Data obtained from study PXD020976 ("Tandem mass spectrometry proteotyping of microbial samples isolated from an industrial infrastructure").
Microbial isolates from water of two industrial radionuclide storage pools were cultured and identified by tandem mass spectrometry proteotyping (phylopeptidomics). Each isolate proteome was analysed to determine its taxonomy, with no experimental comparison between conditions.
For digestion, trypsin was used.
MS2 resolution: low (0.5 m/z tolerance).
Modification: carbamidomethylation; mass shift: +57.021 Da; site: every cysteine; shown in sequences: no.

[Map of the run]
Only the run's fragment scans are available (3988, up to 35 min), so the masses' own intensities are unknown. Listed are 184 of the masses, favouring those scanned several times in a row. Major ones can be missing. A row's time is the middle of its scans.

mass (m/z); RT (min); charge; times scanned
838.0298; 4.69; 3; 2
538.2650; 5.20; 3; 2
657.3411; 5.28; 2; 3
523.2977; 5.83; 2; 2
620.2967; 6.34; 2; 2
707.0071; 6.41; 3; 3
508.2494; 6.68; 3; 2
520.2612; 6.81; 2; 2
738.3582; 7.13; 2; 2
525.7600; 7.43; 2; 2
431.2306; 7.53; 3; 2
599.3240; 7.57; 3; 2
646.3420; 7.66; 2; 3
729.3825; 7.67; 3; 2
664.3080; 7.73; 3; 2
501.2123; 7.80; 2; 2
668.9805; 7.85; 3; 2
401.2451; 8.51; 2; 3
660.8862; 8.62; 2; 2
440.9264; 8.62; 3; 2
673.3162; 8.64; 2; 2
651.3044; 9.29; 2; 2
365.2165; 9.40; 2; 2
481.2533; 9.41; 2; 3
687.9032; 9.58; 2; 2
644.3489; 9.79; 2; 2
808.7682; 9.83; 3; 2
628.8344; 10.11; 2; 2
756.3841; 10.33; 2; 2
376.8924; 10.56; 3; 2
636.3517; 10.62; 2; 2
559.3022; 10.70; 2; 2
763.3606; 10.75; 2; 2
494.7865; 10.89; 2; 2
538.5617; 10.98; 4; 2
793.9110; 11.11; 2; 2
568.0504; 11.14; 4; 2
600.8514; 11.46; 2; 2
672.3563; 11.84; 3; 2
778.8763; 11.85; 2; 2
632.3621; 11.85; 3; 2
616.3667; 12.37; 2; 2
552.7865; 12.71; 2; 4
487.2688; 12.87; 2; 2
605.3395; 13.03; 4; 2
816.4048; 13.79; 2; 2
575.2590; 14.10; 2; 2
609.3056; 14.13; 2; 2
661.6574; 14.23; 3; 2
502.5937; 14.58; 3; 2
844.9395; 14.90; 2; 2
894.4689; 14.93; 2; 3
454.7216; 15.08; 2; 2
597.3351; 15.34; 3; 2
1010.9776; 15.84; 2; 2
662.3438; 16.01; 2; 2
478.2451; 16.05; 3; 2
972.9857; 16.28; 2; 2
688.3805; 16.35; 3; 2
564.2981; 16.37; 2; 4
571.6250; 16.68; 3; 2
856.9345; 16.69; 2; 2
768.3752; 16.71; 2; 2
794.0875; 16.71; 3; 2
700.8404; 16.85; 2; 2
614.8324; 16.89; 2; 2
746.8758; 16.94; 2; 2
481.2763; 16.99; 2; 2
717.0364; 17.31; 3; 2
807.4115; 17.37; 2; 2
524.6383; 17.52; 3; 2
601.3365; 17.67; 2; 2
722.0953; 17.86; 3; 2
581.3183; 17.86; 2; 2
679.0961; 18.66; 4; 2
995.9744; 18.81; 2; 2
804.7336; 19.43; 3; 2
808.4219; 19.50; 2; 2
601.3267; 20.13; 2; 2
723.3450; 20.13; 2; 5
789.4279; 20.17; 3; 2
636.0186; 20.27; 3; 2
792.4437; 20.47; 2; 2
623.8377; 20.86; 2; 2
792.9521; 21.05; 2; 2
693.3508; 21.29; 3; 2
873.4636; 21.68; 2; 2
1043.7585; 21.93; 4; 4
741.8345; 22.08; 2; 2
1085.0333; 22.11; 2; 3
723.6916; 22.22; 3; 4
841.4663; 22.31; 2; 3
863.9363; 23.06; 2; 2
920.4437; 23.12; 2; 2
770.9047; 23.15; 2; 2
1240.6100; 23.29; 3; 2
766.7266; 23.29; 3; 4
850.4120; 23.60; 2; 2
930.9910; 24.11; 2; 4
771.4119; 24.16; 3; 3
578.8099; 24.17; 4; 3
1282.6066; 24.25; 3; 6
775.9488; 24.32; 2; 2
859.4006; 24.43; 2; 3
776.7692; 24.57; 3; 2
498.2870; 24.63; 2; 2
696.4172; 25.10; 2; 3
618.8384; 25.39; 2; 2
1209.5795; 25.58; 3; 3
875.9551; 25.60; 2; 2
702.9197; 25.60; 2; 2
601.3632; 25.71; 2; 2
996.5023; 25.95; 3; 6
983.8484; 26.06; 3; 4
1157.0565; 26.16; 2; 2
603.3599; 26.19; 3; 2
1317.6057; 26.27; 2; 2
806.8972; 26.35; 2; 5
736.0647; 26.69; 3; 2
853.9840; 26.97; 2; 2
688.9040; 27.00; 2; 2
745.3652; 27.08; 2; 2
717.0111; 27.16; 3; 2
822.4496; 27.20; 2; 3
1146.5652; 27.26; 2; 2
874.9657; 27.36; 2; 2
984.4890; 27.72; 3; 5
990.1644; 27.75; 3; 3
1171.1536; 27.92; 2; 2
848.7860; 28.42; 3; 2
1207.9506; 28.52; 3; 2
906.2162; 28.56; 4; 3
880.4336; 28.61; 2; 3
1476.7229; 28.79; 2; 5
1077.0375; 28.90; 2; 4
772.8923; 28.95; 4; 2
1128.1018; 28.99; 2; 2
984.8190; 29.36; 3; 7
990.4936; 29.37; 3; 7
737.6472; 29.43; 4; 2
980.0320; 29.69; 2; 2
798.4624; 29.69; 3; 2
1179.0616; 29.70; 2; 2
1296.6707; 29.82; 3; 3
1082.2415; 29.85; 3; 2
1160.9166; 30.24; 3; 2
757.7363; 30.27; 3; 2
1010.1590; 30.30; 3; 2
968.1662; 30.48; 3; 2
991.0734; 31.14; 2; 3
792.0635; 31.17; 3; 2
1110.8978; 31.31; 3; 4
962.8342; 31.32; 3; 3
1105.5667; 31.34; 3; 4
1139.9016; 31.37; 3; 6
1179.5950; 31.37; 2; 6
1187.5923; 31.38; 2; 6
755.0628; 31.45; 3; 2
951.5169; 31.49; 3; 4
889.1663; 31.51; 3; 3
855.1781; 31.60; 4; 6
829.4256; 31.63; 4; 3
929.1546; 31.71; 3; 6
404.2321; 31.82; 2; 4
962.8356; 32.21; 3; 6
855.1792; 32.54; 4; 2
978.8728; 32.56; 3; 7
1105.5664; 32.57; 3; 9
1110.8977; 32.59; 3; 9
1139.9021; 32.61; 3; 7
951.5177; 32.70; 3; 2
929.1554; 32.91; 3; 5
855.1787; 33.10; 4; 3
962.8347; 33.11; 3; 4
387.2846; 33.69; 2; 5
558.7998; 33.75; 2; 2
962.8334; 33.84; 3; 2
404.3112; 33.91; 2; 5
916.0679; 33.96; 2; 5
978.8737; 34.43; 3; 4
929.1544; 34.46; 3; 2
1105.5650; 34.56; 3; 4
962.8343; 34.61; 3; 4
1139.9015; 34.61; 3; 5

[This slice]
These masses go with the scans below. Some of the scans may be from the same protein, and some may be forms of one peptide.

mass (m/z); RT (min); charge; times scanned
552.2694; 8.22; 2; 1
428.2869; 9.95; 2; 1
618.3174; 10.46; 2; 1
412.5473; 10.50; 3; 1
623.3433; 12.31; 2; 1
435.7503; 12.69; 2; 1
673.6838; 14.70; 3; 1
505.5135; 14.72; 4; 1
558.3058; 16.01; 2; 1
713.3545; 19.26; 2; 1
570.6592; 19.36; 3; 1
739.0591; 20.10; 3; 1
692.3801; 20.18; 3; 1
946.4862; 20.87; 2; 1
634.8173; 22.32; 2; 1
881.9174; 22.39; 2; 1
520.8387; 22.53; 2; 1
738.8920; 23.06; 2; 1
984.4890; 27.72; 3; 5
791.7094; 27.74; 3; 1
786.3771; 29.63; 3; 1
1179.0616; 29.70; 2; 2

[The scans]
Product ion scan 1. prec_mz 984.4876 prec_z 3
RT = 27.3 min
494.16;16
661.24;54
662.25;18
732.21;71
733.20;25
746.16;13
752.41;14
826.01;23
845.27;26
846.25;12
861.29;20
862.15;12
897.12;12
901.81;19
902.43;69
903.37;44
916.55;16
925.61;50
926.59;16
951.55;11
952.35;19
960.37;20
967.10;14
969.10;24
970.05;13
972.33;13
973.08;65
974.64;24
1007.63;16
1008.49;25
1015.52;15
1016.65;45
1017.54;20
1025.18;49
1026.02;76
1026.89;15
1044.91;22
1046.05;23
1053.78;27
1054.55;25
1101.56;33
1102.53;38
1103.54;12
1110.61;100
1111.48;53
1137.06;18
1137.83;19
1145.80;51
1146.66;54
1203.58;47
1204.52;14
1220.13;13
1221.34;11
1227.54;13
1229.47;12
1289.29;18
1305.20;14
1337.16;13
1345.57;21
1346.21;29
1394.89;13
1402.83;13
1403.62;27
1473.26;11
Likeliest peptide: QVEWAHLPEVNEAFAQSLGIADGNLDK
Confidence: 0.99
Competing matches: none close
Peak identities:
494.16;16 unknown
661.24;54 y6
662.25;18 y6 M+1
732.21;71 y7
733.20;25 y7 M+1
746.16;13 unknown
752.41;14 b13^2
826.01;23 b14^2
845.27;26 y8
846.25;12 y8 M+1
861.29;20 b15^2
862.15;12 unknown
897.12;12 unknown
901.81;19 unknown
902.43;69 y9
903.37;44 y9 M+1
916.55;16 b16-18^2
925.61;50 b16^2
926.59;16 unknown
951.55;11 unknown
952.35;19 unknown
960.37;20 unknown
967.10;14 unknown
969.10;24 b17^2
970.05;13 unknown
972.33;13 unknown
973.08;65 unknown
974.64;24 unknown
1007.63;16 unknown
1008.49;25 unknown
1015.52;15 y10
1016.65;45 b18-18^2
1017.54;20 unknown
1025.18;49 b18^2
1026.02;76 unknown
1026.89;15 unknown
1044.91;22 y20^2 or b19-18^2
1046.05;23 unknown
1053.78;27 unknown
1054.55;25 unknown
1101.56;33 unknown
1102.53;38 y11
1103.54;12 y11 M+1
1110.61;100 b20^2
1111.48;53 unknown
1137.06;18 b21-18^2
1137.83;19 unknown
1145.80;51 b21^2
1146.66;54 unknown
1203.58;47 b22^2
1204.52;14 unknown
1220.13;13 unknown
1221.34;11 unknown
1227.54;13 unknown
1229.47;12 unknown
1289.29;18 b24^2 or y24-18^2
1305.20;14 unknown
1337.16;13 unknown
1345.57;21 b25^2
1346.21;29 unknown
1394.89;13 unknown
1402.83;13 unknown
1403.62;27 unknown
1473.26;11 unknown

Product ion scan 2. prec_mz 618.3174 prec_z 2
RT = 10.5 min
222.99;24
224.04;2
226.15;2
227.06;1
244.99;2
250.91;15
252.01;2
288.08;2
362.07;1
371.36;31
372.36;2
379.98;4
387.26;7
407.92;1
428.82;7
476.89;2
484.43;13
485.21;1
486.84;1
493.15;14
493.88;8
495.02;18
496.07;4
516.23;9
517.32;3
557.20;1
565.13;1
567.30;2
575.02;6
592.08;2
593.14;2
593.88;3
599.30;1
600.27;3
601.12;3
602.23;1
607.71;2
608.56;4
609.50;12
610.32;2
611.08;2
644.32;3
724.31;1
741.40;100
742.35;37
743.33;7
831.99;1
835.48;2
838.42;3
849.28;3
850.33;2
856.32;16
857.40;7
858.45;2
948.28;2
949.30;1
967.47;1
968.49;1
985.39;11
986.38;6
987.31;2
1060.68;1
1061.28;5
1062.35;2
Likeliest peptide: SYEDPKEVIR
Confidence: 0.99
Competing matches: none close
Peak identities:
222.99;24 a2
224.04;2 unknown
226.15;2 unknown
227.06;1 unknown
244.99;2 unknown
250.91;15 b2
252.01;2 unknown
288.08;2 y2
362.07;1 unknown
371.36;31 y6^2
372.36;2 unknown
379.98;4 b3
387.26;7 y3
407.92;1 unknown
428.82;7 y7^2
476.89;2 b4-18
484.43;13 y8-18^2
485.21;1 unknown
486.84;1 unknown
493.15;14 y8^2
493.88;8 unknown
495.02;18 b4
496.07;4 b4 M+1
516.23;9 y4
517.32;3 y4 M+1
557.20;1 unknown
565.13;1 unknown
567.30;2 unknown
575.02;6 unknown
592.08;2 unknown
593.14;2 unknown
593.88;3 unknown
599.30;1 unknown
600.27;3 unknown
601.12;3 unknown
602.23;1 unknown
607.71;2 unknown
608.56;4 unknown
609.50;12 prec-18^2
610.32;2 unknown
611.08;2 unknown
644.32;3 y5
724.31;1 unknown
741.40;100 y6
742.35;37 y6 M+1
743.33;7 unknown
831.99;1 unknown
835.48;2 unknown
838.42;3 y7-18
849.28;3 b7
850.33;2 unknown
856.32;16 y7
857.40;7 y7 M+1
858.45;2 unknown
948.28;2 b8
949.30;1 b8 M+1
967.47;1 unknown
968.49;1 unknown
985.39;11 y8
986.38;6 y8 M+1
987.31;2 unknown
1060.68;1 unknown
1061.28;5 b9
1062.35;2 b9 M+1

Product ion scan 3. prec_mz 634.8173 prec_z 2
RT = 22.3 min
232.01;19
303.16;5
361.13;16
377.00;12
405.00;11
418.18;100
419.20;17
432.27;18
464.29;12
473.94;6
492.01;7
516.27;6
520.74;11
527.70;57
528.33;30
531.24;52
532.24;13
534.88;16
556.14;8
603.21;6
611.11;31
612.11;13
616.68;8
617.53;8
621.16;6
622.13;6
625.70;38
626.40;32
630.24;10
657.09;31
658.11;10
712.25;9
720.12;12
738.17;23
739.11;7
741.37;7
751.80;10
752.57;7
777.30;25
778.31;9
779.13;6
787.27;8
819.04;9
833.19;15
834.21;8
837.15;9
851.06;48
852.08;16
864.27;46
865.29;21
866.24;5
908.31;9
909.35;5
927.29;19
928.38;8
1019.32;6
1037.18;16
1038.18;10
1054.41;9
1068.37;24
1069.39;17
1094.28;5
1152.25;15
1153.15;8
Likeliest peptide: AEGFSFVLGEGR
Confidence: 0.99
Competing matches: none close
Peak identities:
232.01;19 y2
303.16;5 unknown
361.13;16 y3
377.00;12 a4
405.00;11 b4
418.18;100 y4
419.20;17 y4 M+1
432.27;18 unknown
464.29;12 unknown
473.94;6 b5-18
492.01;7 b5
516.27;6 unknown
520.74;11 unknown
527.70;57 unknown
528.33;30 unknown
531.24;52 y5
532.24;13 y5 M+1
534.88;16 y10^2
556.14;8 unknown
603.21;6 unknown
611.11;31 unknown
612.11;13 unknown
616.68;8 unknown
617.53;8 unknown
621.16;6 b6-18
622.13;6 b6-17
625.70;38 prec-18^2
626.40;32 unknown
630.24;10 y6
657.09;31 unknown
658.11;10 unknown
712.25;9 unknown
720.12;12 b7-18
738.17;23 b7
739.11;7 b7 M+1
741.37;7 unknown
751.80;10 unknown
752.57;7 unknown
777.30;25 y7
778.31;9 y7 M+1
779.13;6 unknown
787.27;8 unknown
819.04;9 unknown
833.19;15 b8-18
834.21;8 b8-18 M+1
837.15;9 unknown
851.06;48 b8
852.08;16 b8 M+1
864.27;46 y8
865.29;21 y8 M+1
866.24;5 unknown
908.31;9 b9
909.35;5 b9 M+1
927.29;19 unknown
928.38;8 unknown
1019.32;6 b10-18
1037.18;16 b10
1038.18;10 b10 M+1
1054.41;9 unknown
1068.37;24 y10
1069.39;17 y10 M+1
1094.28;5 b11
1152.25;15 unknown
1153.15;8 unknown

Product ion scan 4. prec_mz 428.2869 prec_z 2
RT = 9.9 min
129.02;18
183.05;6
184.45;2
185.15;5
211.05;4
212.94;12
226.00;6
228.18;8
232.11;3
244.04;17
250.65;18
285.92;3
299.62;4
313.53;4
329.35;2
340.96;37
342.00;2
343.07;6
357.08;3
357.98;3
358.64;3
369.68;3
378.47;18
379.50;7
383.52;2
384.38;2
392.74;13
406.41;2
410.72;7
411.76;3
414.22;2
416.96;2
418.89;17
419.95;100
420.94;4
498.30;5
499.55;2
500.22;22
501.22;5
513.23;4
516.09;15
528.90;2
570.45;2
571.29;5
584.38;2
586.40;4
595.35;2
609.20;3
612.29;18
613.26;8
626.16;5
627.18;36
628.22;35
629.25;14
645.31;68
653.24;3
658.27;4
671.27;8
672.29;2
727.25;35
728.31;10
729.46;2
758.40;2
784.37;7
Likeliest peptide: KVTLAVPK
Confidence: 0.98
Competing matches: none close
Peak identities:
129.02;18 y1-18
183.05;6 unknown
184.45;2 unknown
185.15;5 unknown
211.05;4 b2-17
212.94;12 unknown
226.00;6 y2-18
228.18;8 b2
232.11;3 unknown
244.04;17 y2
250.65;18 unknown
285.92;3 unknown
299.62;4 unknown
313.53;4 unknown
329.35;2 unknown
340.96;37 unknown
342.00;2 unknown
343.07;6 y3
357.08;3 unknown
357.98;3 unknown
358.64;3 unknown
369.68;3 unknown
378.47;18 unknown
379.50;7 unknown
383.52;2 unknown
384.38;2 unknown
392.74;13 unknown
406.41;2 unknown
410.72;7 unknown
411.76;3 unknown
414.22;2 unknown
416.96;2 unknown
418.89;17 unknown
419.95;100 unknown
420.94;4 unknown
498.30;5 unknown
499.55;2 unknown
500.22;22 unknown
501.22;5 unknown
513.23;4 b5
516.09;15 unknown
528.90;2 unknown
570.45;2 unknown
571.29;5 unknown
584.38;2 unknown
586.40;4 unknown
595.35;2 b6-17
609.20;3 unknown
612.29;18 b6
613.26;8 b6 M+1
626.16;5 unknown
627.18;36 unknown
628.22;35 unknown
629.25;14 unknown
645.31;68 unknown
653.24;3 unknown
658.27;4 unknown
671.27;8 unknown
672.29;2 unknown
727.25;35 y7
728.31;10 y7 M+1
729.46;2 unknown
758.40;2 unknown
784.37;7 unknown

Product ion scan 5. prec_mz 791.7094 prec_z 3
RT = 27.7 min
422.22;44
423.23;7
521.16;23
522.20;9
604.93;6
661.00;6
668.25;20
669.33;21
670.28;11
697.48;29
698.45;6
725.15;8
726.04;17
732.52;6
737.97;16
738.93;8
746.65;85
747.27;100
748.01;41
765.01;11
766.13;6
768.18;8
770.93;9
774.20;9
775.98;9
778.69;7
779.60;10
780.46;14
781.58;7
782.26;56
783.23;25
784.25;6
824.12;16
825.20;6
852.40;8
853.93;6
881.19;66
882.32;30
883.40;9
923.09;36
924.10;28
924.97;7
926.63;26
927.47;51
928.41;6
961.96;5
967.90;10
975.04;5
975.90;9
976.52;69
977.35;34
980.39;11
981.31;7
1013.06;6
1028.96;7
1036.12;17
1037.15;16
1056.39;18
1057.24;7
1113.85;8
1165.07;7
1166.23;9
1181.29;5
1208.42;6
Likeliest peptide: LAEM(+15.99)EAYVLENNVVNFVCDK
Confidence: 0.99
Competing matches: none close
Peak identities:
422.22;44 y3
423.23;7 y3 M+1
521.16;23 y4
522.20;9 y4 M+1
604.93;6 y10^2
661.00;6 b6
668.25;20 y5
669.33;21 y11^2
670.28;11 unknown
697.48;29 b12^2
698.45;6 unknown
725.15;8 unknown
726.04;17 y12^2
732.52;6 unknown
737.97;16 b13-18^2
738.93;8 unknown
746.65;85 unknown
747.27;100 b13^2
748.01;41 unknown
765.01;11 unknown
766.13;6 unknown
768.18;8 unknown
770.93;9 unknown
774.20;9 unknown
775.98;9 unknown
778.69;7 unknown
779.60;10 unknown
780.46;14 unknown
781.58;7 unknown
782.26;56 y6
783.23;25 y6 M+1
784.25;6 unknown
824.12;16 b7
825.20;6 b7 M+1
852.40;8 unknown
853.93;6 unknown
881.19;66 y7
882.32;30 y7 M+1
883.40;9 unknown
923.09;36 b8
924.10;28 unknown
924.97;7 unknown
926.63;26 b16^2
927.47;51 unknown
928.41;6 unknown
961.96;5 unknown
967.90;10 unknown
975.04;5 unknown
975.90;9 unknown
976.52;69 b17^2
977.35;34 unknown
980.39;11 y8
981.31;7 y8 M+1
1013.06;6 unknown
1028.96;7 unknown
1036.12;17 unknown
1037.15;16 unknown
1056.39;18 b18^2
1057.24;7 unknown
1113.85;8 b19^2
1165.07;7 unknown
1166.23;9 unknown
1181.29;5 unknown
1208.42;6 y10

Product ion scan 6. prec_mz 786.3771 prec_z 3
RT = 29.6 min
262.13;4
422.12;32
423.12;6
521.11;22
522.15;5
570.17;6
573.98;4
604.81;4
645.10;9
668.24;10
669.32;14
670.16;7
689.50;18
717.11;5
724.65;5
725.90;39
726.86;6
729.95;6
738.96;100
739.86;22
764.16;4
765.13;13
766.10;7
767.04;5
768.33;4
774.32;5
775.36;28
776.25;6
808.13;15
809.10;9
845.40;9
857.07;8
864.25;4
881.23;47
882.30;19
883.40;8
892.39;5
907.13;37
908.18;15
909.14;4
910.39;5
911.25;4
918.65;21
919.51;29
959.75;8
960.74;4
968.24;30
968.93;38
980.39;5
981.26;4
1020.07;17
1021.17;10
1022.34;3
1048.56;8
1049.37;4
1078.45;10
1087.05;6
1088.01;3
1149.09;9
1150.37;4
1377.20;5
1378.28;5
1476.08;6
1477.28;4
Against scan 5, the neutral mass is about 16.00 Da lighter. The peaks in common include that scan's y3, y4, y5, y7, y8, y10^2, y11^2 and y12^2. Shifted by that mass, divided by the ion's charge: scan 5's b6 to 645.10, b7 to 808.13, b8 to 907.13, b12^2 to 689.50, b13^2 to 738.96.
Likeliest peptide: LAEMEAYVLENNVVNFVCDK
Confidence: 0.99
Competing matches: none close
Peak identities:
262.13;4 y2
422.12;32 y3
423.12;6 y3 M+1
521.11;22 y4
522.15;5 y4 M+1
570.17;6 unknown
573.98;4 b5
604.81;4 y10^2
645.10;9 b6
668.24;10 y5
669.32;14 y11^2
670.16;7 unknown
689.50;18 b12^2
717.11;5 unknown
724.65;5 unknown
725.90;39 y12^2
726.86;6 unknown
729.95;6 unknown
738.96;100 b13^2
739.86;22 unknown
764.16;4 y6-18
765.13;13 y6-17
766.10;7 y6-17 M+1
767.04;5 unknown
768.33;4 unknown
774.32;5 unknown
775.36;28 y13^2
776.25;6 unknown
808.13;15 b7
809.10;9 b7 M+1
845.40;9 b15^2
857.07;8 y14^2
864.25;4 y7-17
881.23;47 y7
882.30;19 y7 M+1
883.40;8 unknown
892.39;5 y15^2
907.13;37 b8
908.18;15 b8 M+1
909.14;4 unknown
910.39;5 unknown
911.25;4 unknown
918.65;21 b16^2
919.51;29 unknown
959.75;8 unknown
960.74;4 unknown
968.24;30 unknown
968.93;38 b17^2
980.39;5 y8
981.26;4 y8 M+1
1020.07;17 unknown
1021.17;10 unknown
1022.34;3 unknown
1048.56;8 b18^2
1049.37;4 unknown
1078.45;10 y18-17^2 or y18-18^2
1087.05;6 y18^2
1088.01;3 unknown
1149.09;9 unknown
1150.37;4 unknown
1377.20;5 unknown
1378.28;5 unknown
1476.08;6 unknown
1477.28;4 unknown

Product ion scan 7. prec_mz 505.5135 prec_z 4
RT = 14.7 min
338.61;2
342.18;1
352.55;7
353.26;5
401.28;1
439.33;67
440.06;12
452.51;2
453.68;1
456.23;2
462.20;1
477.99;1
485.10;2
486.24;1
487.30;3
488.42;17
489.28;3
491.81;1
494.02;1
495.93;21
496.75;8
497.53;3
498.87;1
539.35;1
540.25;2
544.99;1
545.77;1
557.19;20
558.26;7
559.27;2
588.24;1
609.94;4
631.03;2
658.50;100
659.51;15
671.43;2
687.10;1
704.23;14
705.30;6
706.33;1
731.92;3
Likeliest peptide: KFPLAFPEDYHGKDVAGK
Confidence: 0.90
Competing matches: none close
Peak identities:
338.61;2 unknown
342.18;1 unknown
352.55;7 b6^2
353.26;5 unknown
401.28;1 unknown
439.33;67 y12^3
440.06;12 unknown
452.51;2 unknown
453.68;1 unknown
456.23;2 unknown
462.20;1 unknown
477.99;1 unknown
485.10;2 unknown
486.24;1 unknown
487.30;3 unknown
488.42;17 unknown
489.28;3 unknown
491.81;1 unknown
494.02;1 unknown
495.93;21 unknown
496.75;8 unknown
497.53;3 unknown
498.87;1 unknown
539.35;1 unknown
540.25;2 unknown
544.99;1 unknown
545.77;1 unknown
557.19;20 b5
558.26;7 b5 M+1
559.27;2 unknown
588.24;1 unknown
609.94;4 y11^2
631.03;2 unknown
658.50;100 y12^2
659.51;15 unknown
671.43;2 unknown
687.10;1 unknown
704.23;14 b6
705.30;6 b6 M+1
706.33;1 unknown
731.92;3 y13^2

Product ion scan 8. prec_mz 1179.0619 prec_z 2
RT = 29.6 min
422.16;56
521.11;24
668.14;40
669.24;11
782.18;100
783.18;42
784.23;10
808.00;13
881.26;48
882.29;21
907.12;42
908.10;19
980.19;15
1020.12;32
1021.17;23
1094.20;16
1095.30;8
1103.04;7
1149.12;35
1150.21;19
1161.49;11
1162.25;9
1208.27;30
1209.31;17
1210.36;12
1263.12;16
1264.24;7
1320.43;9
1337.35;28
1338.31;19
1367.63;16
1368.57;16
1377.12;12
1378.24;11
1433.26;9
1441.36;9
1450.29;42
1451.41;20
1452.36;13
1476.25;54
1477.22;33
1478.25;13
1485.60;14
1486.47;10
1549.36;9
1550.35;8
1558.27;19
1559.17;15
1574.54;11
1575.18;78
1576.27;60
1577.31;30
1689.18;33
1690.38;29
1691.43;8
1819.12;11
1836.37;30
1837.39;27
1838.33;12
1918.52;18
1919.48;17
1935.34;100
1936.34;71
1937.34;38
Same neutral mass as scan 6, at another charge and at about the same time. The peaks in common include scan 6's b7, b8, y3, y4, y5, y7 and y8.
Likeliest peptide: LAEMEAYVLENNVVNFVCDK
Confidence: 0.99
Competing matches: none close
Peak identities:
422.16;56 y3
521.11;24 y4
668.14;40 y5
669.24;11 y5 M+1
782.18;100 y6
783.18;42 y6 M+1
784.23;10 unknown
808.00;13 b7
881.26;48 y7
882.29;21 y7 M+1
907.12;42 b8
908.10;19 b8 M+1
980.19;15 y8
1020.12;32 b9
1021.17;23 b9 M+1
1094.20;16 y9
1095.30;8 y9 M+1
1103.04;7 unknown
1149.12;35 b10
1150.21;19 b10 M+1
1161.49;11 unknown
1162.25;9 unknown
1208.27;30 y10
1209.31;17 y10 M+1
1210.36;12 unknown
1263.12;16 unknown
1264.24;7 unknown
1320.43;9 y11-17
1337.35;28 y11
1338.31;19 y11 M+1
1367.63;16 unknown
1368.57;16 unknown
1377.12;12 unknown
1378.24;11 unknown
1433.26;9 unknown
1441.36;9 unknown
1450.29;42 y12
1451.41;20 y12 M+1
1452.36;13 unknown
1476.25;54 unknown
1477.22;33 unknown
1478.25;13 unknown
1485.60;14 unknown
1486.47;10 unknown
1549.36;9 y13
1550.35;8 y13 M+1
1558.27;19 unknown
1559.17;15 unknown
1574.54;11 unknown
1575.18;78 unknown
1576.27;60 unknown
1577.31;30 unknown
1689.18;33 unknown
1690.38;29 unknown
1691.43;8 unknown
1819.12;11 unknown
1836.37;30 unknown
1837.39;27 unknown
1838.33;12 unknown
1918.52;18 unknown
1919.48;17 unknown
1935.34;100 unknown
1936.34;71 unknown
1937.34;38 unknown

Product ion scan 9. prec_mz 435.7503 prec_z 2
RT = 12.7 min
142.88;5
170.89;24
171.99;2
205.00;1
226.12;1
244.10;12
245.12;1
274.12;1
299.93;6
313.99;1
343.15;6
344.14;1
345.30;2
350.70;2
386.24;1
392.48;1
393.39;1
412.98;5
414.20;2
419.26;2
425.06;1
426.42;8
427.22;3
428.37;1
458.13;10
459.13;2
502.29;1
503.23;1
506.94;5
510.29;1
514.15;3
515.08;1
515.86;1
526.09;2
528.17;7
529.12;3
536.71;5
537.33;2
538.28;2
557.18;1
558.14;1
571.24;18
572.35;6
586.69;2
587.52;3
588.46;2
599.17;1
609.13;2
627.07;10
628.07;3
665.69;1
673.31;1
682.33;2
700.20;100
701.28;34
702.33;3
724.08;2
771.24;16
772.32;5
Likeliest peptide: VAELDVPK
Confidence: 0.99
Competing matches: none close
Peak identities:
142.88;5 a2
170.89;24 b2
171.99;2 unknown
205.00;1 unknown
226.12;1 unknown
244.10;12 y2
245.12;1 unknown
274.12;1 unknown
299.93;6 b3
313.99;1 unknown
343.15;6 y3
344.14;1 unknown
345.30;2 unknown
350.70;2 unknown
386.24;1 unknown
392.48;1 unknown
393.39;1 unknown
412.98;5 b4
414.20;2 unknown
419.26;2 unknown
425.06;1 unknown
426.42;8 prec-18^2
427.22;3 unknown
428.37;1 unknown
458.13;10 y4
459.13;2 y4 M+1
502.29;1 unknown
503.23;1 unknown
506.94;5 unknown
510.29;1 unknown
514.15;3 unknown
515.08;1 unknown
515.86;1 unknown
526.09;2 unknown
528.17;7 b5
529.12;3 b5 M+1
536.71;5 unknown
537.33;2 unknown
538.28;2 unknown
557.18;1 unknown
558.14;1 unknown
571.24;18 y5
572.35;6 y5 M+1
586.69;2 unknown
587.52;3 unknown
588.46;2 unknown
599.17;1 unknown
609.13;2 unknown
627.07;10 b6
628.07;3 b6 M+1
665.69;1 unknown
673.31;1 unknown
682.33;2 unknown
700.20;100 y6
701.28;34 y6 M+1
702.33;3 unknown
724.08;2 b7
771.24;16 y7
772.32;5 y7 M+1

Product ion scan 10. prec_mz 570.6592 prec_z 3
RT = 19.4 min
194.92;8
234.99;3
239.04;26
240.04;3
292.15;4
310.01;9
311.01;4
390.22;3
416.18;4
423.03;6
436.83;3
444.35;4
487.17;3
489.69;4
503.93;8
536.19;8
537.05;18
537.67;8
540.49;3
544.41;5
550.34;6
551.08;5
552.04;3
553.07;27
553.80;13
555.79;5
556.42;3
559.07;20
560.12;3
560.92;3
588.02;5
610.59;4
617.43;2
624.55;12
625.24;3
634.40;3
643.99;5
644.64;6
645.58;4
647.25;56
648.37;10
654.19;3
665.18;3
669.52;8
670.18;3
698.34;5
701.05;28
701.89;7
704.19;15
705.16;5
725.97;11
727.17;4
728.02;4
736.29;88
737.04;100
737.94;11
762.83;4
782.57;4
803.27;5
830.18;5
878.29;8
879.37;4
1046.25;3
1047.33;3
Likeliest peptide: THALLKDQVMEALLK
Confidence: 0.99
Competing matches: none close
Peak identities:
194.92;8 unknown
234.99;3 unknown
239.04;26 b2
240.04;3 unknown
292.15;4 unknown
310.01;9 b3
311.01;4 unknown
390.22;3 b7^2
416.18;4 unknown
423.03;6 b4
436.83;3 unknown
444.35;4 y4
487.17;3 unknown
489.69;4 unknown
503.93;8 b9^2
536.19;8 b5
537.05;18 y14^3
537.67;8 unknown
540.49;3 unknown
544.41;5 unknown
550.34;6 unknown
551.08;5 unknown
552.04;3 unknown
553.07;27 unknown
553.80;13 unknown
555.79;5 unknown
556.42;3 unknown
559.07;20 unknown
560.12;3 unknown
560.92;3 unknown
588.02;5 unknown
610.59;4 unknown
617.43;2 unknown
624.55;12 unknown
625.24;3 unknown
634.40;3 unknown
643.99;5 unknown
644.64;6 unknown
645.58;4 unknown
647.25;56 b6-17
648.37;10 b6-17 M+1
654.19;3 unknown
665.18;3 unknown
669.52;8 unknown
670.18;3 unknown
698.34;5 unknown
701.05;28 y12^2
701.89;7 unknown
704.19;15 y6
705.16;5 y6 M+1
725.97;11 b13^2
727.17;4 unknown
728.02;4 unknown
736.29;88 y13^2
737.04;100 unknown
737.94;11 unknown
762.83;4 unknown
782.57;4 unknown
803.27;5 y7
830.18;5 unknown
878.29;8 unknown
879.37;4 unknown
1046.25;3 unknown
1047.33;3 unknown

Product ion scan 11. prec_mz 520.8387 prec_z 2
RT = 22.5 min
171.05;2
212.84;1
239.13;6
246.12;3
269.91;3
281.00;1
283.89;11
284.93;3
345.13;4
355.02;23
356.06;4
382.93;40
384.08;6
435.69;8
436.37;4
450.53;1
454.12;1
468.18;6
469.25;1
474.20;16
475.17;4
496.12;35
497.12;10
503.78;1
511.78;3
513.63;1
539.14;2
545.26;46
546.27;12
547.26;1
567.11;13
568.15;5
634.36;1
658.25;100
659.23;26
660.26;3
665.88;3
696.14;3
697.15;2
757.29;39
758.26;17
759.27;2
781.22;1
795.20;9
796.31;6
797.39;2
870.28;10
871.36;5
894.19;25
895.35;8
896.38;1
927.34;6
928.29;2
Likeliest peptide: LGLVLAEVVK
Confidence: 0.99
Competing matches: none close
Peak identities:
171.05;2 b2
212.84;1 unknown
239.13;6 unknown
246.12;3 y2
269.91;3 unknown
281.00;1 unknown
283.89;11 b3
284.93;3 unknown
345.13;4 y3
355.02;23 a4
356.06;4 unknown
382.93;40 b4
384.08;6 b4 M+1
435.69;8 y8^2
436.37;4 unknown
450.53;1 unknown
454.12;1 unknown
468.18;6 a5
469.25;1 unknown
474.20;16 y4
475.17;4 y4 M+1
496.12;35 b5
497.12;10 b5 M+1
503.78;1 unknown
511.78;3 prec-18^2
513.63;1 unknown
539.14;2 unknown
545.26;46 y5
546.27;12 y5 M+1
547.26;1 unknown
567.11;13 b6
568.15;5 b6 M+1
634.36;1 unknown
658.25;100 y6
659.23;26 y6 M+1
660.26;3 unknown
665.88;3 unknown
696.14;3 b7
697.15;2 unknown
757.29;39 y7
758.26;17 y7 M+1
759.27;2 unknown
781.22;1 unknown
795.20;9 b8
796.31;6 unknown
797.39;2 unknown
870.28;10 y8
871.36;5 y8 M+1
894.19;25 b9
895.35;8 b9 M+1
896.38;1 unknown
927.34;6 y9
928.29;2 y9 M+1

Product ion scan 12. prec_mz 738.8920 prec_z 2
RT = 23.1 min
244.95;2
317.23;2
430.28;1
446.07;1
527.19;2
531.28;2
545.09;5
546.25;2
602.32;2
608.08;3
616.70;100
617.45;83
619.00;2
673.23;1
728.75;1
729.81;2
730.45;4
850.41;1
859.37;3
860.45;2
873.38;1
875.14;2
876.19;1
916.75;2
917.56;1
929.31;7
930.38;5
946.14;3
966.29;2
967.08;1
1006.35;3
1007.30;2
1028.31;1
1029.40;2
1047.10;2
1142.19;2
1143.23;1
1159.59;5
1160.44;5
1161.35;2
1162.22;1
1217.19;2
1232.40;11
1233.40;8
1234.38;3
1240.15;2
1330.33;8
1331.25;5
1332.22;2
Likeliest peptide: MLPEFEQATLGLK
Confidence: 0.99
Competing matches: none close
Peak identities:
244.95;2 unknown
317.23;2 y3
430.28;1 unknown
446.07;1 unknown
527.19;2 unknown
531.28;2 y5
545.09;5 unknown
546.25;2 unknown
602.32;2 y6
608.08;3 unknown
616.70;100 y11^2
617.45;83 unknown
619.00;2 unknown
673.23;1 unknown
728.75;1 unknown
729.81;2 prec-18^2
730.45;4 unknown
850.41;1 unknown
859.37;3 y8
860.45;2 y8 M+1
873.38;1 unknown
875.14;2 unknown
876.19;1 unknown
916.75;2 unknown
917.56;1 unknown
929.31;7 b8-17
930.38;5 b8-17 M+1
946.14;3 b8
966.29;2 unknown
967.08;1 unknown
1006.35;3 y9
1007.30;2 y9 M+1
1028.31;1 unknown
1029.40;2 unknown
1047.10;2 unknown
1142.19;2 unknown
1143.23;1 unknown
1159.59;5 unknown
1160.44;5 unknown
1161.35;2 unknown
1162.22;1 unknown
1217.19;2 unknown
1232.40;11 y11
1233.40;8 y11 M+1
1234.38;3 unknown
1240.15;2 unknown
1330.33;8 b12
1331.25;5 b12 M+1
1332.22;2 unknown

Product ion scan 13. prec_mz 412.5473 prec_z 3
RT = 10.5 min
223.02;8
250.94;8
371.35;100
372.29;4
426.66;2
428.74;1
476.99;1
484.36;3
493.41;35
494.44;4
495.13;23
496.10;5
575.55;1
Same neutral mass as scan 2, in a different charge state and at about the same time. The peaks in common include that scan's b2, b4, y6^2 and y8^2.
Likeliest peptide: SYEDPKEVIR
Confidence: 0.90
Competing matches: none close
Peak identities:
223.02;8 a2
250.94;8 b2
371.35;100 y6^2
372.29;4 unknown
426.66;2 unknown
428.74;1 unknown
476.99;1 unknown
484.36;3 y8-18^2
493.41;35 y8^2
494.44;4 unknown
495.13;23 b4
496.10;5 b4 M+1
575.55;1 unknown

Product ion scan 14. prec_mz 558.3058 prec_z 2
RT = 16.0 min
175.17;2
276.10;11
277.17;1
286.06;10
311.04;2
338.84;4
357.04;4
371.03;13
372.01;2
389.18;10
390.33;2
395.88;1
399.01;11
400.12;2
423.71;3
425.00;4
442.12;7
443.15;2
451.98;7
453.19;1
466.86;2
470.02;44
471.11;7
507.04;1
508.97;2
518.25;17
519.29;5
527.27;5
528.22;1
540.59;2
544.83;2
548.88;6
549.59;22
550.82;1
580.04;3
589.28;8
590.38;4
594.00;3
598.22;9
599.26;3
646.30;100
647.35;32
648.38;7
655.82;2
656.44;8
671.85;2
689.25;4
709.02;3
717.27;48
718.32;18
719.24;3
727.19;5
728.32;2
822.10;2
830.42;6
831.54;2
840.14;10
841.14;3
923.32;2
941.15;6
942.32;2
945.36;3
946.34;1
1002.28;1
Likeliest peptide: LGDLAGAELTR
Confidence: 0.99
Competing matches: none close
Peak identities:
175.17;2 unknown
276.10;11 y2
277.17;1 unknown
286.06;10 b3
311.04;2 unknown
338.84;4 unknown
357.04;4 unknown
371.03;13 a4 or y3-18
372.01;2 unknown
389.18;10 y3
390.33;2 y3 M+1
395.88;1 unknown
399.01;11 b4
400.12;2 b4 M+1
423.71;3 unknown
425.00;4 unknown
442.12;7 unknown
443.15;2 unknown
451.98;7 unknown
453.19;1 unknown
466.86;2 unknown
470.02;44 b5
471.11;7 b5 M+1
507.04;1 unknown
508.97;2 unknown
518.25;17 y4
519.29;5 y4 M+1
527.27;5 b6
528.22;1 b6 M+1
540.59;2 unknown
544.83;2 unknown
548.88;6 unknown
549.59;22 unknown
550.82;1 unknown
580.04;3 unknown
589.28;8 y5
590.38;4 y5 M+1
594.00;3 unknown
598.22;9 b7
599.26;3 b7 M+1
646.30;100 y6
647.35;32 y6 M+1
648.38;7 unknown
655.82;2 unknown
656.44;8 unknown
671.85;2 unknown
689.25;4 unknown
709.02;3 unknown
717.27;48 y7
718.32;18 y7 M+1
719.24;3 unknown
727.19;5 b8
728.32;2 b8 M+1
822.10;2 unknown
830.42;6 y8
831.54;2 y8 M+1
840.14;10 unknown
841.14;3 unknown
923.32;2 unknown
941.15;6 unknown
942.32;2 unknown
945.36;3 y9
946.34;1 y9 M+1
1002.28;1 unknown

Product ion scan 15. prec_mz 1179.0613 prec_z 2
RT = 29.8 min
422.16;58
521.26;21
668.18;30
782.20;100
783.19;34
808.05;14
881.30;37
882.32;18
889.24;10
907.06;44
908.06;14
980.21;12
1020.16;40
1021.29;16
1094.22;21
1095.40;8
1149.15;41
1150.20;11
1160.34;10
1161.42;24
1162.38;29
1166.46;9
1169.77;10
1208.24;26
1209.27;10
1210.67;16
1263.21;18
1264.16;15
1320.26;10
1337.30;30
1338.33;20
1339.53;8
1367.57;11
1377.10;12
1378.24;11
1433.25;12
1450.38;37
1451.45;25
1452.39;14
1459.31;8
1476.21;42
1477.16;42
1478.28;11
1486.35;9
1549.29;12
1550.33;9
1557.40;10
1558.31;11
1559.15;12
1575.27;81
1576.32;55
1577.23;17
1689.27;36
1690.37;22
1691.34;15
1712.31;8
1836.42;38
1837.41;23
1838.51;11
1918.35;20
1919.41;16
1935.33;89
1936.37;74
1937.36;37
Same precursor as scan 8 and at about the same time. Recurring here: scan 8's y6, y7, y8, y9, y10, y11, y12 and y13.
Likeliest peptide: LAEMEAYVLENNVVNFVCDK
Confidence: 0.99
Competing matches: none close
Peak identities:
422.16;58 y3
521.26;21 unknown
668.18;30 y5
782.20;100 y6
783.19;34 y6 M+1
808.05;14 b7
881.30;37 y7
882.32;18 y7 M+1
889.24;10 b8-18
907.06;44 b8
908.06;14 b8 M+1
980.21;12 y8
1020.16;40 b9
1021.29;16 b9 M+1
1094.22;21 y9
1095.40;8 y9 M+1
1149.15;41 b10
1150.20;11 b10 M+1
1160.34;10 unknown
1161.42;24 unknown
1162.38;29 unknown
1166.46;9 unknown
1169.77;10 prec-18^2
1208.24;26 y10
1209.27;10 y10 M+1
1210.67;16 unknown
1263.21;18 b11
1264.16;15 b11 M+1
1320.26;10 y11-17
1337.30;30 y11
1338.33;20 y11 M+1
1339.53;8 unknown
1367.57;11 unknown
1377.10;12 unknown
1378.24;11 unknown
1433.25;12 unknown
1450.38;37 y12
1451.45;25 y12 M+1
1452.39;14 unknown
1459.31;8 b13-17
1476.21;42 b13
1477.16;42 b13 M+1
1478.28;11 unknown
1486.35;9 unknown
1549.29;12 y13
1550.33;9 y13 M+1
1557.40;10 b14-18
1558.31;11 b14-17
1559.15;12 b14-17 M+1
1575.27;81 unknown
1576.32;55 unknown
1577.23;17 unknown
1689.27;36 unknown
1690.37;22 unknown
1691.34;15 unknown
1712.31;8 unknown
1836.42;38 b16
1837.41;23 b16 M+1
1838.51;11 unknown
1918.35;20 unknown
1919.41;16 unknown
1935.33;89 unknown
1936.37;74 unknown
1937.36;37 unknown

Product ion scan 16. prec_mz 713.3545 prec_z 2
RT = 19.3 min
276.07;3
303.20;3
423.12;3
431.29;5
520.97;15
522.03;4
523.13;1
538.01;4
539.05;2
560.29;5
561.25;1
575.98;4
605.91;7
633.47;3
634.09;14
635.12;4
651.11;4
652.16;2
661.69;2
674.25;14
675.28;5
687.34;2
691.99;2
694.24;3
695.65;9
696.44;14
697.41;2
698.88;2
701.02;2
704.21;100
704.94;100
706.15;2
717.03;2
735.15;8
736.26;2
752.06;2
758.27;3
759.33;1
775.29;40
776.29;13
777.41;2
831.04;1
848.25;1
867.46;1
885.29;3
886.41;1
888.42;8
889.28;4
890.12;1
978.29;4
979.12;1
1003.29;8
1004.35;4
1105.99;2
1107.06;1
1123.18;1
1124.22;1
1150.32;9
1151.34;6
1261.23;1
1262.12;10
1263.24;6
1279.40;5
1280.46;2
Likeliest peptide: QFFDITNEQGVK
Confidence: 0.99
Competing matches: none close
Peak identities:
276.07;3 b2
303.20;3 y3
423.12;3 b3
431.29;5 y4
520.97;15 b4-17
522.03;4 b4-17 M+1
523.13;1 unknown
538.01;4 b4
539.05;2 b4 M+1
560.29;5 y5
561.25;1 y5 M+1
575.98;4 y10^2
605.91;7 unknown
633.47;3 unknown
634.09;14 b5-17
635.12;4 b5-17 M+1
651.11;4 b5
652.16;2 b5 M+1
661.69;2 unknown
674.25;14 y6
675.28;5 y6 M+1
687.34;2 unknown
691.99;2 unknown
694.24;3 unknown
695.65;9 unknown
696.44;14 unknown
697.41;2 unknown
698.88;2 unknown
701.02;2 unknown
704.21;100 prec-18^2
704.94;100 unknown
706.15;2 unknown
717.03;2 unknown
735.15;8 b6-17
736.26;2 b6-17 M+1
752.06;2 unknown
758.27;3 y7-17
759.33;1 y7-17 M+1
775.29;40 y7
776.29;13 y7 M+1
777.41;2 unknown
831.04;1 unknown
848.25;1 unknown
867.46;1 unknown
885.29;3 unknown
886.41;1 unknown
888.42;8 y8
889.28;4 y8 M+1
890.12;1 unknown
978.29;4 b8-17
979.12;1 b8-17 M+1
1003.29;8 y9
1004.35;4 y9 M+1
1105.99;2 unknown
1107.06;1 unknown
1123.18;1 unknown
1124.22;1 unknown
1150.32;9 y10
1151.34;6 y10 M+1
1261.23;1 unknown
1262.12;10 unknown
1263.24;6 unknown
1279.40;5 unknown
1280.46;2 unknown

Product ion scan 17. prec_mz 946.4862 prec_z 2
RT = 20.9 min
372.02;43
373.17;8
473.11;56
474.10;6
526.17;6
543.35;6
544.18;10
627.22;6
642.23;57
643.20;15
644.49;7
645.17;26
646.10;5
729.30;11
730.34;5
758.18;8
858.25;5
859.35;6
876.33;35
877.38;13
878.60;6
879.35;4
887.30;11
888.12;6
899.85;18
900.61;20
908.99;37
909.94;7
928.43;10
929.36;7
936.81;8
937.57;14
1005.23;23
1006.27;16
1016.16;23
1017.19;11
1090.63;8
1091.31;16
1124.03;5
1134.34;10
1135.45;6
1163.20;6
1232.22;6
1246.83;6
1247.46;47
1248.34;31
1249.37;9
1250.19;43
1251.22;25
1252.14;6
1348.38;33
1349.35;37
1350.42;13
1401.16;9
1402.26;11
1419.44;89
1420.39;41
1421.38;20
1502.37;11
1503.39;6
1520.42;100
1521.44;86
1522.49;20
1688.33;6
Likeliest peptide: VTDKVVSFEELTATPAQG
Confidence: 0.99
Competing matches: none close
Peak identities:
372.02;43 y4
373.17;8 y4 M+1
473.11;56 y5
474.10;6 y5 M+1
526.17;6 unknown
543.35;6 unknown
544.18;10 y6
627.22;6 y7-18
642.23;57 b6
643.20;15 b6 M+1
644.49;7 unknown
645.17;26 y7
646.10;5 y7 M+1
729.30;11 b7
730.34;5 b7 M+1
758.18;8 y8
858.25;5 b8-18
859.35;6 b8-17
876.33;35 b8
877.38;13 b8 M+1
878.60;6 unknown
879.35;4 unknown
887.30;11 y9
888.12;6 y9 M+1
899.85;18 unknown
900.61;20 unknown
908.99;37 b17^2
909.94;7 unknown
928.43;10 unknown
929.36;7 unknown
936.81;8 unknown
937.57;14 unknown
1005.23;23 b9
1006.27;16 b9 M+1
1016.16;23 y10
1017.19;11 y10 M+1
1090.63;8 unknown
1091.31;16 unknown
1124.03;5 unknown
1134.34;10 b10
1135.45;6 b10 M+1
1163.20;6 y11
1232.22;6 y12-18
1246.83;6 unknown
1247.46;47 b11
1248.34;31 b11 M+1
1249.37;9 unknown
1250.19;43 y12
1251.22;25 y12 M+1
1252.14;6 unknown
1348.38;33 b12
1349.35;37 y13
1350.42;13 y13 M+1
1401.16;9 unknown
1402.26;11 b13-17
1419.44;89 b13
1420.39;41 b13 M+1
1421.38;20 unknown
1502.37;11 b14-18
1503.39;6 unknown
1520.42;100 b14
1521.44;86 b14 M+1
1522.49;20 unknown
1688.33;6 unknown

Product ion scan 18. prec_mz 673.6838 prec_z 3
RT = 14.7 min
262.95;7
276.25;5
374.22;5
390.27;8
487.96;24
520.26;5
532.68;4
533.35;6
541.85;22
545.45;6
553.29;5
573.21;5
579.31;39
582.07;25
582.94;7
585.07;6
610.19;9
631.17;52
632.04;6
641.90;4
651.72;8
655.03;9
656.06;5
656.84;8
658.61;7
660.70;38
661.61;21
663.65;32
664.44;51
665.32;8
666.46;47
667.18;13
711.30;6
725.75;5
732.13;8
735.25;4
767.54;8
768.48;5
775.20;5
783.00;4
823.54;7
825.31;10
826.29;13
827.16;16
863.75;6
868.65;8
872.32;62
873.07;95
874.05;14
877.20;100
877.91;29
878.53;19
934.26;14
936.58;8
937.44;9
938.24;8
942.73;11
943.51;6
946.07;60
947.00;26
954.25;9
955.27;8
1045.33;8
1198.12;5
Same neutral mass as scan 7, in a different charge state and at about the same time. Recurring here: scan 7's y11^2, y12^2 and y13^2.
Likeliest peptide: KFPLAFPEDYHGKDVAGK
Confidence: 0.99
Competing matches: none close
Peak identities:
262.95;7 unknown
276.25;5 b2
374.22;5 y4
390.27;8 unknown
487.96;24 y9^2
520.26;5 unknown
532.68;4 unknown
533.35;6 unknown
541.85;22 unknown
545.45;6 y10^2
553.29;5 unknown
573.21;5 unknown
579.31;39 unknown
582.07;25 y16^3
582.94;7 unknown
585.07;6 unknown
610.19;9 y11^2
631.17;52 y17^3
632.04;6 unknown
641.90;4 unknown
651.72;8 unknown
655.03;9 unknown
656.06;5 unknown
656.84;8 unknown
658.61;7 y12^2
660.70;38 unknown
661.61;21 unknown
663.65;32 unknown
664.44;51 b11-18^2
665.32;8 unknown
666.46;47 unknown
667.18;13 unknown
711.30;6 unknown
725.75;5 unknown
732.13;8 y13^2
735.25;4 unknown
767.54;8 y14^2
768.48;5 unknown
775.20;5 unknown
783.00;4 unknown
823.54;7 b14^2
825.31;10 unknown
826.29;13 unknown
827.16;16 unknown
863.75;6 unknown
868.65;8 unknown
872.32;62 y16^2
873.07;95 unknown
874.05;14 unknown
877.20;100 unknown
877.91;29 unknown
878.53;19 unknown
934.26;14 unknown
936.58;8 unknown
937.44;9 unknown
938.24;8 unknown
942.73;11 unknown
943.51;6 unknown
946.07;60 y17^2
947.00;26 unknown
954.25;9 unknown
955.27;8 unknown
1045.33;8 unknown
1198.12;5 unknown

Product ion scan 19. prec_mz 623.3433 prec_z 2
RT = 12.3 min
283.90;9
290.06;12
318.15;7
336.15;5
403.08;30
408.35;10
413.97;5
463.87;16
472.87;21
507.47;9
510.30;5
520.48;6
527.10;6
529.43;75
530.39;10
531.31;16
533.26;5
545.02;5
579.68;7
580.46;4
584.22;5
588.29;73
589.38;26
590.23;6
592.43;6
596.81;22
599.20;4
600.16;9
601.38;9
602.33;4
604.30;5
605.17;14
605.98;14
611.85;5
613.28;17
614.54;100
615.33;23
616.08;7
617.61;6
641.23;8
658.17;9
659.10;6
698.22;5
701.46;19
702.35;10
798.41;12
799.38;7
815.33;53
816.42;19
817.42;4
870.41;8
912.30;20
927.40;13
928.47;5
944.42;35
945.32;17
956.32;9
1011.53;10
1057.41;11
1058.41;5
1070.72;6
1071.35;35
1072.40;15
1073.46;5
Likeliest peptide: STIENLGKLDR
Confidence: 0.99
Competing matches: none close
Peak identities:
283.90;9 b3-18
290.06;12 y2
318.15;7 unknown
336.15;5 unknown
403.08;30 y3
408.35;10 y7^2
413.97;5 unknown
463.87;16 unknown
472.87;21 y8^2
507.47;9 unknown
510.30;5 unknown
520.48;6 unknown
527.10;6 b5-18
529.43;75 y9^2
530.39;10 unknown
531.31;16 y4
533.26;5 unknown
545.02;5 b5
579.68;7 unknown
580.46;4 unknown
584.22;5 unknown
588.29;73 y5
589.38;26 y5 M+1
590.23;6 unknown
592.43;6 unknown
596.81;22 unknown
599.20;4 unknown
600.16;9 unknown
601.38;9 unknown
602.33;4 unknown
604.30;5 unknown
605.17;14 unknown
605.98;14 unknown
611.85;5 unknown
613.28;17 unknown
614.54;100 prec-18^2
615.33;23 unknown
616.08;7 unknown
617.61;6 unknown
641.23;8 b6-17
658.17;9 b6
659.10;6 unknown
698.22;5 b7-17
701.46;19 y6
702.35;10 y6 M+1
798.41;12 y7-17
799.38;7 y7-17 M+1
815.33;53 y7
816.42;19 y7 M+1
817.42;4 unknown
870.41;8 unknown
912.30;20 unknown
927.40;13 y8-17
928.47;5 unknown
944.42;35 y8
945.32;17 y8 M+1
956.32;9 b9
1011.53;10 unknown
1057.41;11 y9
1058.41;5 y9 M+1
1070.72;6 unknown
1071.35;35 b10
1072.40;15 b10 M+1
1073.46;5 unknown

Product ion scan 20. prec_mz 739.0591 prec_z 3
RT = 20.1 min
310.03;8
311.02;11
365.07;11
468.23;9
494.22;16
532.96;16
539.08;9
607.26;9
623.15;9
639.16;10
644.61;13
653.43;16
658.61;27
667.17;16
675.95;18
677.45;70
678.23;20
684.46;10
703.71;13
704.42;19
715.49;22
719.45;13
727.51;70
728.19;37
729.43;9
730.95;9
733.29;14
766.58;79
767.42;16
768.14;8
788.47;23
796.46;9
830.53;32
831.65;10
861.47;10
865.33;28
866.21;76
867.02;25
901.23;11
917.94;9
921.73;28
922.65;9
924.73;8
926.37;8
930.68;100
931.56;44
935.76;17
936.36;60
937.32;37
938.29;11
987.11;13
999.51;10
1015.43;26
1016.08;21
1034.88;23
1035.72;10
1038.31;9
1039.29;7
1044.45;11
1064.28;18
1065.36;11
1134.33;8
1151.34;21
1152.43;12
Likeliest peptide: ANGLEAKPEQIKAEIEEFAK
Confidence: 0.99
Competing matches: none close
Peak identities:
310.03;8 unknown
311.02;11 unknown
365.07;11 y3
468.23;9 unknown
494.22;16 y4
532.96;16 unknown
539.08;9 b6-17
607.26;9 unknown
623.15;9 y5
639.16;10 unknown
644.61;13 unknown
653.43;16 y11^2
658.61;27 unknown
667.17;16 unknown
675.95;18 b13^2
677.45;70 y18^3
678.23;20 unknown
684.46;10 unknown
703.71;13 unknown
704.42;19 unknown
715.49;22 y19^3
719.45;13 unknown
727.51;70 unknown
728.19;37 unknown
729.43;9 unknown
730.95;9 unknown
733.29;14 unknown
766.58;79 y13^2
767.42;16 unknown
768.14;8 unknown
788.47;23 unknown
796.46;9 unknown
830.53;32 y14^2
831.65;10 unknown
861.47;10 b16^2
865.33;28 y7
866.21;76 y15^2
867.02;25 unknown
901.23;11 unknown
917.94;9 unknown
921.73;28 unknown
922.65;9 unknown
924.73;8 unknown
926.37;8 unknown
930.68;100 y16^2
931.56;44 unknown
935.76;17 unknown
936.36;60 y8
937.32;37 y8 M+1
938.29;11 unknown
987.11;13 y17^2
999.51;10 b18^2
1015.43;26 y18^2
1016.08;21 unknown
1034.88;23 b19^2
1035.72;10 unknown
1038.31;9 b10
1039.29;7 b10 M+1
1044.45;11 unknown
1064.28;18 y9
1065.36;11 y9 M+1
1134.33;8 unknown
1151.34;21 b11
1152.43;12 b11 M+1

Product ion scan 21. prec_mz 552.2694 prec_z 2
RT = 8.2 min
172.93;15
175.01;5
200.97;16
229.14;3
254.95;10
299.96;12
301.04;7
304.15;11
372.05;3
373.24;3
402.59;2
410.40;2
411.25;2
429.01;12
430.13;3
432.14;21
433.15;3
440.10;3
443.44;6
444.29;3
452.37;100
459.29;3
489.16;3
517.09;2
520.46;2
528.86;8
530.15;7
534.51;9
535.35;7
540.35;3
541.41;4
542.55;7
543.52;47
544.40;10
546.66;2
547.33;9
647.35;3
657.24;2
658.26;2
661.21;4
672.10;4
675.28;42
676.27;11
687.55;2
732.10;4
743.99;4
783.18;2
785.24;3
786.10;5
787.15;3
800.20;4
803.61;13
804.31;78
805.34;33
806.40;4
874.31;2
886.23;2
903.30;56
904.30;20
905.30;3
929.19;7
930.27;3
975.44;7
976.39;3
Likeliest peptide: SLVEQDQER
Confidence: 0.99
Competing matches: none close
Peak identities:
172.93;15 a2
175.01;5 y1
200.97;16 b2
229.14;3 unknown
254.95;10 unknown
299.96;12 b3
301.04;7 unknown
304.15;11 y2
372.05;3 unknown
373.24;3 unknown
402.59;2 unknown
410.40;2 unknown
411.25;2 b4-18
429.01;12 b4
430.13;3 b4 M+1
432.14;21 y3
433.15;3 y3 M+1
440.10;3 unknown
443.44;6 unknown
444.29;3 unknown
452.37;100 y7^2
459.29;3 unknown
489.16;3 unknown
517.09;2 unknown
520.46;2 unknown
528.86;8 unknown
530.15;7 y4-17
534.51;9 unknown
535.35;7 unknown
540.35;3 unknown
541.41;4 unknown
542.55;7 unknown
543.52;47 prec-18^2
544.40;10 unknown
546.66;2 unknown
547.33;9 y4
647.35;3 unknown
657.24;2 y5-18
658.26;2 y5-17
661.21;4 unknown
672.10;4 b6
675.28;42 y5
676.27;11 y5 M+1
687.55;2 unknown
732.10;4 unknown
743.99;4 unknown
783.18;2 b7-17
785.24;3 unknown
786.10;5 unknown
787.15;3 unknown
800.20;4 b7
803.61;13 unknown
804.31;78 y6
805.34;33 y6 M+1
806.40;4 unknown
874.31;2 unknown
886.23;2 y7-17
903.30;56 y7
904.30;20 y7 M+1
905.30;3 unknown
929.19;7 b8
930.27;3 b8 M+1
975.44;7 unknown
976.39;3 unknown

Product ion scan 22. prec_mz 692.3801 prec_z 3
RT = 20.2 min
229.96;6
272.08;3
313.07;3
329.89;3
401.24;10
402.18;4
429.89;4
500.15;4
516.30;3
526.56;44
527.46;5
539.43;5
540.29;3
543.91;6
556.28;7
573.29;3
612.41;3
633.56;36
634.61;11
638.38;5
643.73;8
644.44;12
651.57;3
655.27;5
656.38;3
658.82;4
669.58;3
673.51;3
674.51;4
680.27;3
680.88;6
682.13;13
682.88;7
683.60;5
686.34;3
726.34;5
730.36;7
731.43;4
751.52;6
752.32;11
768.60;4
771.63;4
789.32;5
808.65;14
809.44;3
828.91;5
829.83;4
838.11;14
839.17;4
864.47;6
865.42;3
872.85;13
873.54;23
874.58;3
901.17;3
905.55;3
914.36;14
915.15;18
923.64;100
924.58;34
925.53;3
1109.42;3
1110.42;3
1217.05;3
Likeliest peptide: TKTEITDAEIDKTLDILR
Confidence: 0.99
Competing matches: none close
Peak identities:
229.96;6 b2
272.08;3 unknown
313.07;3 unknown
329.89;3 unknown
401.24;10 y3
402.18;4 y3 M+1
429.89;4 unknown
500.15;4 unknown
516.30;3 y4
526.56;44 unknown
527.46;5 unknown
539.43;5 unknown
540.29;3 unknown
543.91;6 y9^2
556.28;7 b5-17
573.29;3 b5
612.41;3 unknown
633.56;36 unknown
634.61;11 unknown
638.38;5 unknown
643.73;8 y11^2
644.44;12 unknown
651.57;3 unknown
655.27;5 unknown
656.38;3 unknown
658.82;4 unknown
669.58;3 unknown
673.51;3 b12^2
674.51;4 unknown
680.27;3 unknown
680.88;6 unknown
682.13;13 unknown
682.88;7 unknown
683.60;5 unknown
686.34;3 unknown
726.34;5 unknown
730.36;7 y6
731.43;4 y6 M+1
751.52;6 unknown
752.32;11 y13^2
768.60;4 unknown
771.63;4 unknown
789.32;5 b7
808.65;14 y14^2
809.44;3 unknown
828.91;5 unknown
829.83;4 unknown
838.11;14 b15^2
839.17;4 unknown
864.47;6 unknown
865.42;3 unknown
872.85;13 y15^2
873.54;23 unknown
874.58;3 unknown
901.17;3 unknown
905.55;3 unknown
914.36;14 y16-18^2
915.15;18 unknown
923.64;100 y16^2
924.58;34 unknown
925.53;3 unknown
1109.42;3 unknown
1110.42;3 unknown
1217.05;3 unknown

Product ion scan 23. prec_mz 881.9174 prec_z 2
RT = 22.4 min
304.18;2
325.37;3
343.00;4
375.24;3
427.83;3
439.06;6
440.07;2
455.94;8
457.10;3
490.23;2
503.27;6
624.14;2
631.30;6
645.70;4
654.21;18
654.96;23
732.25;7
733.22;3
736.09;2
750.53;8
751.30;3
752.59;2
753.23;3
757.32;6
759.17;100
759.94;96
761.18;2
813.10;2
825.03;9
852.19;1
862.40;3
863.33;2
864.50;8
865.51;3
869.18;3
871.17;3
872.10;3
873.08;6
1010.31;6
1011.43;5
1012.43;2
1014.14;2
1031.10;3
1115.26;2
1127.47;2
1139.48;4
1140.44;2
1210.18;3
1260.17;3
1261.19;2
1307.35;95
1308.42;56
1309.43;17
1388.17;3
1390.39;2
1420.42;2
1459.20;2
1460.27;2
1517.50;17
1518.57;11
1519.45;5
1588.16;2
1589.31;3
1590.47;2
Likeliest peptide: NMPIPAEMFTQQAER
Confidence: 0.99
Competing matches: none close
Peak identities:
304.18;2 unknown
325.37;3 unknown
343.00;4 b3
375.24;3 y3
427.83;3 unknown
439.06;6 b4-17
440.07;2 b4-17 M+1
455.94;8 b4
457.10;3 b4 M+1
490.23;2 unknown
503.27;6 y4
624.14;2 b6
631.30;6 y5
645.70;4 unknown
654.21;18 y11^2
654.96;23 unknown
732.25;7 y6
733.22;3 y6 M+1
736.09;2 unknown
750.53;8 y13-18^2
751.30;3 unknown
752.59;2 unknown
753.23;3 b7
757.32;6 unknown
759.17;100 y13^2
759.94;96 unknown
761.18;2 unknown
813.10;2 unknown
825.03;9 y14^2
852.19;1 unknown
862.40;3 y7-17
863.33;2 y7-17 M+1
864.50;8 unknown
865.51;3 unknown
869.18;3 unknown
871.17;3 unknown
872.10;3 unknown
873.08;6 unknown
1010.31;6 y8
1011.43;5 y8 M+1
1012.43;2 unknown
1014.14;2 unknown
1031.10;3 unknown
1115.26;2 b10-17
1127.47;2 unknown
1139.48;4 y9
1140.44;2 y9 M+1
1210.18;3 unknown
1260.17;3 unknown
1261.19;2 unknown
1307.35;95 y11
1308.42;56 y11 M+1
1309.43;17 unknown
1388.17;3 unknown
1390.39;2 unknown
1420.42;2 unknown
1459.20;2 unknown
1460.27;2 unknown
1517.50;17 y13
1518.57;11 y13 M+1
1519.45;5 unknown
1588.16;2 unknown
1589.31;3 unknown
1590.47;2 unknown

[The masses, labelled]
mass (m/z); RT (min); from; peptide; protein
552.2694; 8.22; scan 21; SLVEQDQER; tig
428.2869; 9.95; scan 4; KVTLAVPK; tig
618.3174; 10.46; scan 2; SYEDPKEVIR; tig
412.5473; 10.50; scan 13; SYEDPKEVIR; tig
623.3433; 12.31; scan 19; STIENLGKLDR; tig
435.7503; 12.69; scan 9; VAELDVPK; tig
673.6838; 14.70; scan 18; KFPLAFPEDYHGKDVAGK; tig
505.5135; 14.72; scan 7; KFPLAFPEDYHGKDVAGK; tig
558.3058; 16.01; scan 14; LGDLAGAELTR; tig
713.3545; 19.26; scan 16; QFFDITNEQGVK; tig
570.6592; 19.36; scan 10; THALLKDQVMEALLK; tig
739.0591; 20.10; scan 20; ANGLEAKPEQIKAEIEEFAK; tig
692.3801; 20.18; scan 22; TKTEITDAEIDKTLDILR; tig
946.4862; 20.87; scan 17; VTDKVVSFEELTATPAQG; tig
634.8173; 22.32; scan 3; AEGFSFVLGEGR; tig
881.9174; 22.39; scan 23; NMPIPAEMFTQQAER; tig
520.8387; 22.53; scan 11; LGLVLAEVVK; tig
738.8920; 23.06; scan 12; MLPEFEQATLGLK; tig
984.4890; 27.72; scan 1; QVEWAHLPEVNEAFAQSLGIADGNLDK; tig
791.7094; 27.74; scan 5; LAEM(+15.99)EAYVLENNVVNFVCDK; tig
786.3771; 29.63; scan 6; LAEMEAYVLENNVVNFVCDK; tig
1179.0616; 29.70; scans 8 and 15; LAEMEAYVLENNVVNFVCDK; tig

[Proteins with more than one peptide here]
- Scans 1, 2, 3, 4, 5, 6, 7, 8, 9, 10, 11, 12, 13, 14, 15, 16, 17, 18, 19, 20, 21, 22 and 23: 18 peptides of Trigger factor (tig, A0ABN9I7D6, Ralstonia pickettii). These scans cover residues 2-20, 73-84, 117-145, 192-216, 222-239, 249-275, 292-323, 342-356, 360-399, 408-427 and 430-447 of its 447 residues.